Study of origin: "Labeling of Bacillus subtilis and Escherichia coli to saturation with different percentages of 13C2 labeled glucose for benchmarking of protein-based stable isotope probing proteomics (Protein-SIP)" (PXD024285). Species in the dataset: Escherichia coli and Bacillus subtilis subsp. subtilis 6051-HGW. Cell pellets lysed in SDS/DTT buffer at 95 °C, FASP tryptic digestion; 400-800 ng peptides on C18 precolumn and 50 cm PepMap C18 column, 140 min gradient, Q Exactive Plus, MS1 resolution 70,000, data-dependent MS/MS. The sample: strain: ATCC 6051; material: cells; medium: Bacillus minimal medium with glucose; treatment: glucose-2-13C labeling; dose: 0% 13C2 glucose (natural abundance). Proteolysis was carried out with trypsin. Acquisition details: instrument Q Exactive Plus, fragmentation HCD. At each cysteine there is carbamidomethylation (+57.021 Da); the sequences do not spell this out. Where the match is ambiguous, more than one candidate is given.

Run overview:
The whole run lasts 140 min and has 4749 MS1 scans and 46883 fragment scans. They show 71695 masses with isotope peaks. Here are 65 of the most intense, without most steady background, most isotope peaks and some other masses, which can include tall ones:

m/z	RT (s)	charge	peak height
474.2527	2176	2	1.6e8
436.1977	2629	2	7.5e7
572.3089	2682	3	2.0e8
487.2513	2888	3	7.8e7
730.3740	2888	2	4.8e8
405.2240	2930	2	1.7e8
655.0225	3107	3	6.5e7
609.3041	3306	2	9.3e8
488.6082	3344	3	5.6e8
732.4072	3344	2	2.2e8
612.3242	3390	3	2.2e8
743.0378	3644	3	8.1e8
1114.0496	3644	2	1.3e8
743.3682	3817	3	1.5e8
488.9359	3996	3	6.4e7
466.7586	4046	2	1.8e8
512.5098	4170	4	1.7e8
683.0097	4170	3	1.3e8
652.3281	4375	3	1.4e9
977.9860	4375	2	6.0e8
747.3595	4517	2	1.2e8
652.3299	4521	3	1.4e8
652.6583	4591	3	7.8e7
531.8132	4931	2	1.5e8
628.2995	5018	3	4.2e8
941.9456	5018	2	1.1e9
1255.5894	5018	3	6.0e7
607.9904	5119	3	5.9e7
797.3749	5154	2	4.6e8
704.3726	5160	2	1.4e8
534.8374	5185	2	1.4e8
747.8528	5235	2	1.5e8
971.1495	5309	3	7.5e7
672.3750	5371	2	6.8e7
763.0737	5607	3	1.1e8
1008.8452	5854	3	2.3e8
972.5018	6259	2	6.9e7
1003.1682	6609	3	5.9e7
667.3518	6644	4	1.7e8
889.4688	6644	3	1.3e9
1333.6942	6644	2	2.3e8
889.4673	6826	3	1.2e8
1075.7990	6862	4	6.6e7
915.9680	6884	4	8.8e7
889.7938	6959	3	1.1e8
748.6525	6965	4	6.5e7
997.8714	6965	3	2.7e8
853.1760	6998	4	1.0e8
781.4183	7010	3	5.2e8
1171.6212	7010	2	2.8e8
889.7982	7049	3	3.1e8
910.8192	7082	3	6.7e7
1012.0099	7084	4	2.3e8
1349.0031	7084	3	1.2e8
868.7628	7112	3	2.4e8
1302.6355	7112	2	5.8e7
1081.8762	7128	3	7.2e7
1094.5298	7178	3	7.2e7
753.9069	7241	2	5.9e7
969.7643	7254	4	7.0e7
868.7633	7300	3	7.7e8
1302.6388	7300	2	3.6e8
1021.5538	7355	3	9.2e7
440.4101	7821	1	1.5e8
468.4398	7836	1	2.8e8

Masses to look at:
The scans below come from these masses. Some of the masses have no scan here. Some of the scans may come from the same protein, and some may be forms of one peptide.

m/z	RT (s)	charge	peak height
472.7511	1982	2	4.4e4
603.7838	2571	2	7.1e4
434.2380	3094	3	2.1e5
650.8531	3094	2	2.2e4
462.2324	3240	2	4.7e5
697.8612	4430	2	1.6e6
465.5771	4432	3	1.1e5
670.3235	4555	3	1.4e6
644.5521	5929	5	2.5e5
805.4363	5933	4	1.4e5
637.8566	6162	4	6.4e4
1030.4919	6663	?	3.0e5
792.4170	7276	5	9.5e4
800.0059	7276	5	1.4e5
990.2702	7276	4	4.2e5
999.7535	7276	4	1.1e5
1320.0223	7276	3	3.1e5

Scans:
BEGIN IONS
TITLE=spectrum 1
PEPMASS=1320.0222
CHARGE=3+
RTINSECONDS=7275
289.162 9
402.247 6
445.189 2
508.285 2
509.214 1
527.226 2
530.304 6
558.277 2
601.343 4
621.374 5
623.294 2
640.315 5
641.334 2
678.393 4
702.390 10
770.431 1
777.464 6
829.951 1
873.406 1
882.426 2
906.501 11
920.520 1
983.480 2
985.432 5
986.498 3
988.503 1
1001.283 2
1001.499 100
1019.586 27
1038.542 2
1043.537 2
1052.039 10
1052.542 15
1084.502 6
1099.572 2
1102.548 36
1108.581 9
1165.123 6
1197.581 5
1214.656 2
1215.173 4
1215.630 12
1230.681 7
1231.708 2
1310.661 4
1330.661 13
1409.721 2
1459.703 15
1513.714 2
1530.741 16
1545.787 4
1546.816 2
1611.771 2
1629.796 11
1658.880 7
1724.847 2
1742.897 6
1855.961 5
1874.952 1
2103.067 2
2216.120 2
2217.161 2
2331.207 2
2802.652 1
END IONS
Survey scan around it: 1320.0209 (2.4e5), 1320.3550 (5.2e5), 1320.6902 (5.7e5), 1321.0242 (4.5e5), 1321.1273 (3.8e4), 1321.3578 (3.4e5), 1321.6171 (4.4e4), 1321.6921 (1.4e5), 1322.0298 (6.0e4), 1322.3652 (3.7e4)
Fragment assignments: 289.162 [y2]; 402.247 [y3]; 530.304 [y4]; 601.343 [y5]; 702.390 [y6]; 1001.499 [y9]; 1102.548 [y10]; 1215.630 [y11]; 1330.661 [y12]; 1459.703 [y13]; 1530.741 [y14]; 1629.796 [y15]; 1742.897 [y16]; 1855.961 [y17]; 508.285 [b5]; 621.374 [b6]; 678.393 [b7]; 777.464 [b8]; 906.501 [b9]; 1019.586 [b10]; 1230.681 [b12]; 1545.787 [b15]; 1658.880 [b16]; 829.951 [b16++]; 1874.952 [b18]; 2103.067 [b20]; 1052.039 [b20++]; 2216.120 [b21]; 1108.581 [b21++]; 1165.123 [b22++]; 1214.656 [b23++]; 983.480 [y9-H2O]; 1513.714 [y14-NH3]; 1611.771 [y15-H2O]; 1724.847 [y16-H2O]; 1043.537 [b20-NH3++]; 1099.572 [b21-H2O++]; 445.189 [int. SEEV]; 527.226 [int. PNPSM]; 640.315 [int. PNPSMI]; 1052.542 [b20++ isotope]
Top candidate: VTGHLLGVEIPNPSMISEEVIIVAEDLTPSDTAQLNR
Certainty: 0.99

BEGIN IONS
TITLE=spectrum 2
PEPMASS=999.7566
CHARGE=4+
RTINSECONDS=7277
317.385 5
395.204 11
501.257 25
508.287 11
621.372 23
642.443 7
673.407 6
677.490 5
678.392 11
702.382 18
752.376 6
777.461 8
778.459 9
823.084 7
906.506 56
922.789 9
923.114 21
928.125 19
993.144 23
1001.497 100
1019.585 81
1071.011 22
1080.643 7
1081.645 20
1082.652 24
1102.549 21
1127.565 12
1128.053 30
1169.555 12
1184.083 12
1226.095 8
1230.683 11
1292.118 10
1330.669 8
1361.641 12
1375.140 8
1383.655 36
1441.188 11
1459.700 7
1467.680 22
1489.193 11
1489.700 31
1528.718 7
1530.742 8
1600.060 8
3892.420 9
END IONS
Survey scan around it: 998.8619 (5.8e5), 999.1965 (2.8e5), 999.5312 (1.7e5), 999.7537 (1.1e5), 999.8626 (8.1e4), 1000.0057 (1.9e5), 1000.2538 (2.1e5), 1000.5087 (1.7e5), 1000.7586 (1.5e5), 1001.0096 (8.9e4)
Against scan 1, this peptide measures about 37.95 Da heavier. Recurring here: that scan's b10, b12, y6, y9, y10, y12, y13 and y14. Moved by the same mass, divided by the ion's charge: scan 1's b20++ to 1071.011, b21++ to 1127.565, b22++ to 1184.083.
Fragment assignments: 702.382 [y6]; 1001.497 [y9]; 501.257 [y9++]; 1102.549 [y10]; 1330.669 [y12]; 1459.700 [y13]; 1530.742 [y14]; 1169.555 [y21++]; 1226.095 [y22++]; 1383.655 [y25++]; 1489.193 [y27++]; 395.204 [b4]; 508.287 [b5]; 621.372 [b6]; 678.392 [b7]; 777.461 [b8]; 906.506 [b9]; 1019.585 [b10]; 1230.683 [b12]; 1071.011 [b20++]; 1127.565 [b21++]; 1184.083 [b22++]; 1375.140 [y25-NH3++]; 1489.700 [y27++ isotope]
Top candidate: VTGHLLGVEIPNPSMISEEVIIVAEDLTPSDTAQLNR with a potassium ion in place of a proton (+37.956 Da); the site is not settled
Certainty: 0.90

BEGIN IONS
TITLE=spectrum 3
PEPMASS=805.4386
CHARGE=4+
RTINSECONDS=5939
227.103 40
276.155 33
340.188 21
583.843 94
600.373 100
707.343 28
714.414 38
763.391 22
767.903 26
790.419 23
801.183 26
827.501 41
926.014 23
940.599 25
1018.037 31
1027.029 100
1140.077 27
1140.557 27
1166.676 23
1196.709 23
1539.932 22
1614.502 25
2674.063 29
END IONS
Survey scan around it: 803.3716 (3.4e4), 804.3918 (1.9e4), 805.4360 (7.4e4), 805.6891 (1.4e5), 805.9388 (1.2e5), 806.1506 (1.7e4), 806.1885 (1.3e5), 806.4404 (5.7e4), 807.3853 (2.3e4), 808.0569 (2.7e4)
Fragment assignments: 276.155 [y2]; 600.373 [y5]; 714.414 [y6]; 827.501 [y7]; 940.599 [y8]; 1166.676 [y10]; 583.843 [y10++]; 763.391 [b14++]; 926.014 [b17++]; 1027.029 [b19++]; 1140.077 [b21++]; 1018.037 [b19-H2O++]; 801.183 [precursor-NH3++++]; 227.103 [int. PE]; 340.188 [int. PEL]
Top candidate: ELGQDKADIFSAHLLVLSDPELLNPVKEK
Certainty: 0.90

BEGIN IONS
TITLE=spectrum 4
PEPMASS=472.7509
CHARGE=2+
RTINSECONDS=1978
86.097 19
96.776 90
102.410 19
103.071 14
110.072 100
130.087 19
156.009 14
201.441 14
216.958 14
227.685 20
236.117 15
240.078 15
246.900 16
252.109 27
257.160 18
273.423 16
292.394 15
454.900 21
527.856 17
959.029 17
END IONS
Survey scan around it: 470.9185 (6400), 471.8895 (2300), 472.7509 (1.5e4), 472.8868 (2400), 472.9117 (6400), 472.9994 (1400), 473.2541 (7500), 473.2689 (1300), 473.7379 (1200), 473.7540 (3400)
Fragment assignments: 252.109 [b2]; 130.087 [y1-NH3]; 257.160 [y2-H2O]; 86.097 [imm L/I]; 110.072 [imm H]
Top candidate: HNAYLAQK
Certainty: 0.60

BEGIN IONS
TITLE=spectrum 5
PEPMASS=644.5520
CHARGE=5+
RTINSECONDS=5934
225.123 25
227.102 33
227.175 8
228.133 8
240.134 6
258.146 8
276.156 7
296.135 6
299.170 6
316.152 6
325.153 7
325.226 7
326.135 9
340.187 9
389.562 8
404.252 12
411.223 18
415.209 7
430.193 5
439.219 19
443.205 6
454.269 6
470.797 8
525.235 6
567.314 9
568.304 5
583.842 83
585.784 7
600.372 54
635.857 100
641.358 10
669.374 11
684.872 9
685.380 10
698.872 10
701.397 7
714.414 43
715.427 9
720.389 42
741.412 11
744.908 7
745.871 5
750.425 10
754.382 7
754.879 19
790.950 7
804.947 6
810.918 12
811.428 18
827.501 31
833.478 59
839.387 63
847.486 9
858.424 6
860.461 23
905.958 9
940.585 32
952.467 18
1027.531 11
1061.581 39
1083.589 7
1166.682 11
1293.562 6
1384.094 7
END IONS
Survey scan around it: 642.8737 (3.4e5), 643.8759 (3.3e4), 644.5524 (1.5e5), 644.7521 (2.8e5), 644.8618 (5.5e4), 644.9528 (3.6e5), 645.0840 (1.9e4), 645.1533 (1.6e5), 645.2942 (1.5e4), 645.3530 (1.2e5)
The same neutral mass as scan 3, in a different charge state and at about the same time. Shared peaks include that scan's y2, y5, y6, y7, y8, y10 and y10++.
Fragment assignments: 276.156 [y2]; 404.252 [y3]; 600.372 [y5]; 714.414 [y6]; 827.501 [y7]; 940.585 [y8]; 470.797 [y8++]; 1166.682 [y10]; 583.842 [y10++]; 389.562 [y10+++]; 641.358 [y11++]; 684.872 [y12++]; 741.412 [y13++]; 790.950 [y14++]; 847.486 [y15++]; 701.397 [y19+++]; 750.425 [y20+++]; 258.146 [y2-H2O]; 225.123 [b2-H2O]; 525.235 [b5-H2O]; 839.387 [b8-H2O]; 952.467 [b9-H2O]; 754.382 [b14-H2O++]; 754.879 [b14-NH3++]; 810.918 [b15-H2O++]; 860.461 [b16-H2O++]; 227.102 [int. PE]; 227.175 [int. LL]; 228.133 [int. LN]; 296.135 [int. SAH]; 299.170 [int. LGQ]; 316.152 [int. LSD]; 325.226 [int. PVK]; 340.187 [int. PEL]; 430.193 [int. DKAD]; 443.205 [int. FSAH]; 454.269 [int. PVKE]; 567.314 [int. PELLN]; 685.380 [y12++ isotope]
Top candidate: ELGQDKADIFSAHLLVLSDPELLNPVKEK
Certainty: 0.99

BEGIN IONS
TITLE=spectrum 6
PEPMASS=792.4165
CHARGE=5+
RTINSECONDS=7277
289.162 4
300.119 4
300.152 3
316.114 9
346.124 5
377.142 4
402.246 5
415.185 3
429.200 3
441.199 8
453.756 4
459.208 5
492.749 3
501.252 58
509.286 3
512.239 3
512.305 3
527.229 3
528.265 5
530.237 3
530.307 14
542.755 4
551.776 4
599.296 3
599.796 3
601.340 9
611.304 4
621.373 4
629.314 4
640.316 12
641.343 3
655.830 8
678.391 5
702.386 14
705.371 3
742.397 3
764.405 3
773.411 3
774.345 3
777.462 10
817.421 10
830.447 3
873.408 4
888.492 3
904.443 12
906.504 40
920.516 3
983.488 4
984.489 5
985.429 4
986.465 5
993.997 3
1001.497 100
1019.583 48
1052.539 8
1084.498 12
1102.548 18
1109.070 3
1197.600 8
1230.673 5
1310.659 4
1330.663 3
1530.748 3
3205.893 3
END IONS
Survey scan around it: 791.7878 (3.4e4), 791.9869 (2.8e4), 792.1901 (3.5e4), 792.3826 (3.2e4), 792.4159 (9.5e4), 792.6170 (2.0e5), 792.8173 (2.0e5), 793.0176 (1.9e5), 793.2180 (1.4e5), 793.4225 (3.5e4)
The same neutral mass as scan 1, at another charge and at about the same time. Shared peaks include that scan's y3, y4, y5, y6, y9, y10, y12 and y14.
Fragment assignments: 289.162 [y2]; 402.246 [y3]; 530.307 [y4]; 601.340 [y5]; 702.386 [y6]; 817.421 [y7]; 904.443 [y8]; 1001.497 [y9]; 501.252 [y9++]; 1102.548 [y10]; 551.776 [y10++]; 1330.663 [y12]; 1530.748 [y14]; 621.373 [b6]; 678.391 [b7]; 777.462 [b8]; 906.504 [b9]; 453.756 [b9++]; 1019.583 [b10]; 1230.673 [b12]; 773.411 [b15++]; 983.488 [y9-H2O]; 984.489 [y9-NH3]; 492.749 [y9-NH3++]; 1197.600 [y11-H2O]; 599.796 [y11-NH3++]; 888.492 [b9-H2O]; 764.405 [b15-H2O++]; 993.997 [b19-NH3++]; 300.119 [int. PSD]; 316.114 [int. AED]; 346.124 [int. SEE]; 415.185 [int. VAED]; 429.200 [int. AEDL]; 459.208 [int. ISEE]; 527.229 [int. PNPSM]; 640.316 [int. PNPSMI]
Top candidate: VTGHLLGVEIPNPSMISEEVIIVAEDLTPSDTAQLNR
Certainty: 0.99

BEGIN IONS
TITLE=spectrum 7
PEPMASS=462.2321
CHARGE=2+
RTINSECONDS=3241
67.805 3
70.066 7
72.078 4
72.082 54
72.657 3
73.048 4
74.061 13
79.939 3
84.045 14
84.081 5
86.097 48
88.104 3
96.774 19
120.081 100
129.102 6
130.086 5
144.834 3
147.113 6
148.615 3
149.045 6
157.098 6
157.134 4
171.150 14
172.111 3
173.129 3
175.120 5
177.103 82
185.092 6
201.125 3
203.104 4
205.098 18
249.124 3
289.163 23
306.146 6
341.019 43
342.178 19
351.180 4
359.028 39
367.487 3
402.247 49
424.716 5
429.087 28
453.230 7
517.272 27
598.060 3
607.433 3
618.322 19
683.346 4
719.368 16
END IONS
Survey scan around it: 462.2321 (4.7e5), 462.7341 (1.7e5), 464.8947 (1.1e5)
Fragment assignments: 175.120 [y1]; 289.163 [y3]; 402.247 [y4]; 517.272 [y5]; 618.322 [y6]; 719.368 [y7]; 205.098 [b2]; 306.146 [b3]; 351.180 [y7-H2O++]; 424.716 [y8-H2O++]; 177.103 [a2]; 453.230 [precursor-H2O++]; 185.092 [int. TT-H2O]; 203.104 [int. TT]; 249.124 [int. FT]; 74.061 [imm T]; 86.097 [imm L/I]; 120.081 [imm F]
Top candidate: GFTTDIGGR
Certainty: 0.99

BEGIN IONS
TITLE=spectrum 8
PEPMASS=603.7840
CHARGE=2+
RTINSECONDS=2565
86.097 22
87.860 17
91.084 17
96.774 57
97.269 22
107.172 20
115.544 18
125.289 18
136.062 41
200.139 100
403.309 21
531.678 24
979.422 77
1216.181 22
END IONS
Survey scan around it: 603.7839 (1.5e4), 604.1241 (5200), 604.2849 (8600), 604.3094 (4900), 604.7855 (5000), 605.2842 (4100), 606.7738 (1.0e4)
Fragment assignments: 979.422 [y9]; 200.139 [a2]; 86.097 [imm L/I]
Top candidate: NISDSEAEVSR
Certainty: 0.60

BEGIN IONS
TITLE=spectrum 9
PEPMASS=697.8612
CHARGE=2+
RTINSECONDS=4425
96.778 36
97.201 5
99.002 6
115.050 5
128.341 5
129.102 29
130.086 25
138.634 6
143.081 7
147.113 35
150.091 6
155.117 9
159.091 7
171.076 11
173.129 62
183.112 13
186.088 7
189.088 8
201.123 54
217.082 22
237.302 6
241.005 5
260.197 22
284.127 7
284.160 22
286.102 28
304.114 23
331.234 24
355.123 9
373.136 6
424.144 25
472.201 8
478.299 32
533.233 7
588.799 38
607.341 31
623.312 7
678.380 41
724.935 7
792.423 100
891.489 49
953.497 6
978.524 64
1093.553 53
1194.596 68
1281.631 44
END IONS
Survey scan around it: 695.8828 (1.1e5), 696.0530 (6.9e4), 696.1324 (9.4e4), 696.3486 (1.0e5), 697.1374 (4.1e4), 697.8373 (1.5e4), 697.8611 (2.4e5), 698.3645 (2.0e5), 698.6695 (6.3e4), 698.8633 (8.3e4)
Fragment assignments: 147.113 [y1]; 260.197 [y2]; 331.234 [y3]; 478.299 [y4]; 607.341 [y5]; 678.380 [y6]; 792.423 [y7]; 891.489 [y8]; 978.524 [y9]; 1093.553 [y10]; 1194.596 [y11]; 1281.631 [y12]; 201.123 [b2]; 129.102 [y1-H2O]; 130.086 [y1-NH3]; 588.799 [y11-H2O++]; 183.112 [b2-H2O]; 284.160 [b3-H2O]; 173.129 [a2]; 171.076 [int. ST-H2O]; 186.088 [int. NA]; 189.088 [int. ST]; 217.082 [int. TD]; 286.102 [int. STD-H2O]; 304.114 [int. STD]
Top candidate: ISTDSVNAEFALK
Certainty: 0.99

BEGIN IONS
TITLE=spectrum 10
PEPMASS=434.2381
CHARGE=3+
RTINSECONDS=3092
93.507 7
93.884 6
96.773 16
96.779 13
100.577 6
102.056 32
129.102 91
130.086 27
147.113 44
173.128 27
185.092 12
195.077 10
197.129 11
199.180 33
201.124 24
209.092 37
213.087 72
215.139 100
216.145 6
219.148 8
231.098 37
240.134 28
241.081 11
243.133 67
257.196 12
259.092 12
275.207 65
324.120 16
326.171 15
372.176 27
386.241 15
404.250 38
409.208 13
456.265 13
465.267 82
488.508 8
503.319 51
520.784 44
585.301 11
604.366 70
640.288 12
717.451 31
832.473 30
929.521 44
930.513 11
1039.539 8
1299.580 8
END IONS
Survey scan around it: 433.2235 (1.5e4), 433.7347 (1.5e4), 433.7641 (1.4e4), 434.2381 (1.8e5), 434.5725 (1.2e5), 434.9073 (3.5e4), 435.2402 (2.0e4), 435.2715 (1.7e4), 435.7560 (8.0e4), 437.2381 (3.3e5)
Fragment assignments: 147.113 [y1]; 275.207 [y2]; 404.250 [y3]; 503.319 [y4]; 604.366 [y5]; 717.451 [y6]; 832.473 [y7]; 929.521 [y8]; 465.267 [y8++]; 243.133 [b2]; 372.176 [b3]; 129.102 [y1-H2O]; 130.086 [y1-NH3]; 257.196 [y2-H2O]; 386.241 [y3-H2O]; 456.265 [y8-H2O++]; 520.784 [y9-H2O++]; 585.301 [y10-H2O++]; 215.139 [a2]; 173.128 [int. TV-CO]; 185.092 [int. PD-CO]; 201.124 [int. TV]; 213.087 [int. PD]; 231.098 [int. EE-CO]; 241.081 [int. EE-H2O]; 259.092 [int. EE]; 326.171 [int. PDL]; 102.056 [imm E]
Top candidate: LEEPDLTVEKK
Certainty: 0.99

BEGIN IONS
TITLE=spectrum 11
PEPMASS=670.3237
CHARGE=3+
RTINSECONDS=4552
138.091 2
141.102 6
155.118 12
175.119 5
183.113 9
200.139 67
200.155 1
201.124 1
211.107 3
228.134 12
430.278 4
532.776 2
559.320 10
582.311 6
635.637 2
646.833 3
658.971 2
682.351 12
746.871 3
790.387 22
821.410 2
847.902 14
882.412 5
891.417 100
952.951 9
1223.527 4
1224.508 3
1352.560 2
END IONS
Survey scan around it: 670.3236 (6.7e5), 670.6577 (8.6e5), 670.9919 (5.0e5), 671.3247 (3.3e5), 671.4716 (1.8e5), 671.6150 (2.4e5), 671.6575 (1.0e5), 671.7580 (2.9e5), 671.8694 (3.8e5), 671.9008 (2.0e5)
Fragment assignments: 175.119 [y1]; 430.278 [y4]; 559.320 [y5]; 821.410 [y7]; 532.776 [y9++]; 582.311 [y10++]; 646.833 [y11++]; 682.351 [y12++]; 746.871 [y13++]; 790.387 [y14++]; 847.902 [y15++]; 891.417 [y16++]; 228.134 [b2]; 882.412 [b16++]; 211.107 [b2-NH3]; 200.139 [a2]; 183.113 [int. IS-H2O]; 201.124 [int. IS]
Top candidate: NISDSEAEVSRFDEAIAR
Certainty: 0.99

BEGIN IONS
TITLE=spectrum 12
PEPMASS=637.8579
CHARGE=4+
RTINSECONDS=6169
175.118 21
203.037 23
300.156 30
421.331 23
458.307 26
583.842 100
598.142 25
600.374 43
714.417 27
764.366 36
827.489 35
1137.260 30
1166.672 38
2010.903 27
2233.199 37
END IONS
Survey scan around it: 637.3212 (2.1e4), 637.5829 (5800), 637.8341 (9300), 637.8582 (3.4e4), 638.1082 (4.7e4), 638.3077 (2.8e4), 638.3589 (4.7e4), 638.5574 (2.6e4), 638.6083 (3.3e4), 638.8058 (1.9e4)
Against scan 5, this peptide measures about 670.32 Da lighter. Recurring here: scan 5's y5, y6, y7, y10 and y10++.
Fragment assignments: 600.374 [y5]; 714.417 [y6]; 827.489 [y7]; 1166.672 [y10]; 583.842 [y10++]; 300.156 [b3]
Top candidate: ADIFSAHLLVLSDPELLNPVKEK
Certainty: 0.60

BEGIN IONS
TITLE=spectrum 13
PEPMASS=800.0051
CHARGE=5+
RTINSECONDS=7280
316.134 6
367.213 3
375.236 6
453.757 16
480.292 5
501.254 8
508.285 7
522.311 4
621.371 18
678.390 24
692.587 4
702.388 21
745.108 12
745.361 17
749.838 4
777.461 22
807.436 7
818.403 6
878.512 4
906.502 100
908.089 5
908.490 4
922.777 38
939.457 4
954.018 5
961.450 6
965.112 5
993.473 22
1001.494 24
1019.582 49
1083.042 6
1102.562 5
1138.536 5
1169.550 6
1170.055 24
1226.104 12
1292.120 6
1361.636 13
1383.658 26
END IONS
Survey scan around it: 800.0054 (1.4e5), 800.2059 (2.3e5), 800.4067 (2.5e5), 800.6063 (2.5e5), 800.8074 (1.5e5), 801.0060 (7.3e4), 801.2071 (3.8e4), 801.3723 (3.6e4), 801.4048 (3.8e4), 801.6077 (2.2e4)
Fragment assignments: 702.388 [y6]; 1001.494 [y9]; 501.254 [y9++]; 1102.562 [y10]; 1169.550 [y21++]; 1226.104 [y22++]; 1383.658 [y25++]; 508.285 [b5]; 621.371 [b6]; 678.390 [b7]; 777.461 [b8]; 906.502 [b9]; 453.757 [b9++]; 1019.582 [b10]; 480.292 [a5]; 878.512 [a9]; 316.134 [int. PSM]
Top candidate: VTGHLLGVEIPNPSMISEEVIIVAEDLTPSDTAQLNR, carrying a calcium ion in place of two protons (+37.947 Da) at an undetermined site
Certainty: 0.40

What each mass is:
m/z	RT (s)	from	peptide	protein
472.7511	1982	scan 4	HNAYLAQK (uncertain)	ptsI, if the peptide is right
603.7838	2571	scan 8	NISDSEAEVSR (uncertain)	ptsI, if the peptide is right
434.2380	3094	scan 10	LEEPDLTVEKK	ptsI
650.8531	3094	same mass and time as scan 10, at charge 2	LEEPDLTVEKK	ptsI
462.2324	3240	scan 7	GFTTDIGGR	ptsI
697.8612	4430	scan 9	ISTDSVNAEFALK	ptsI
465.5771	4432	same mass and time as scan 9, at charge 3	ISTDSVNAEFALK	ptsI
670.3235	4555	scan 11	NISDSEAEVSRFDEAIAR	ptsI
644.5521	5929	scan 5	ELGQDKADIFSAHLLVLSDPELLNPVKEK	ptsI
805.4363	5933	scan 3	ELGQDKADIFSAHLLVLSDPELLNPVKEK	ptsI
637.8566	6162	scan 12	ADIFSAHLLVLSDPELLNPVKEK (uncertain)	ptsI, if the peptide is right
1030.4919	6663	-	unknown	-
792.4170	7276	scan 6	VTGHLLGVEIPNPSMISEEVIIVAEDLTPSDTAQLNR	ptsI
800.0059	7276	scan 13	VTGHLLGVEIPNPSMISEEVIIVAEDLTPSDTAQLNR + a calcium ion in place of two protons (+37.947 Da) (site open) (only a guess)	ptsI, if the peptide is right
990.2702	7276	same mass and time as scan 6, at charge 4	VTGHLLGVEIPNPSMISEEVIIVAEDLTPSDTAQLNR	ptsI
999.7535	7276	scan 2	VTGHLLGVEIPNPSMISEEVIIVAEDLTPSDTAQLNR + a potassium ion in place of a proton (+37.956 Da) (site open)	ptsI
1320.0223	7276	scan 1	VTGHLLGVEIPNPSMISEEVIIVAEDLTPSDTAQLNR	ptsI

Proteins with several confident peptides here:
- Scans 1, 2, 3, 5, 6, 7, 9, 10 and 11: 6 peptides of Phosphoenolpyruvate-protein phosphotransferase (ptsI, P08838). These scans cover residues 21-49, 64-105, 137-173 and 178-186 of its 570 residues. Scans 4, 8, 12 and 13 may belong here too.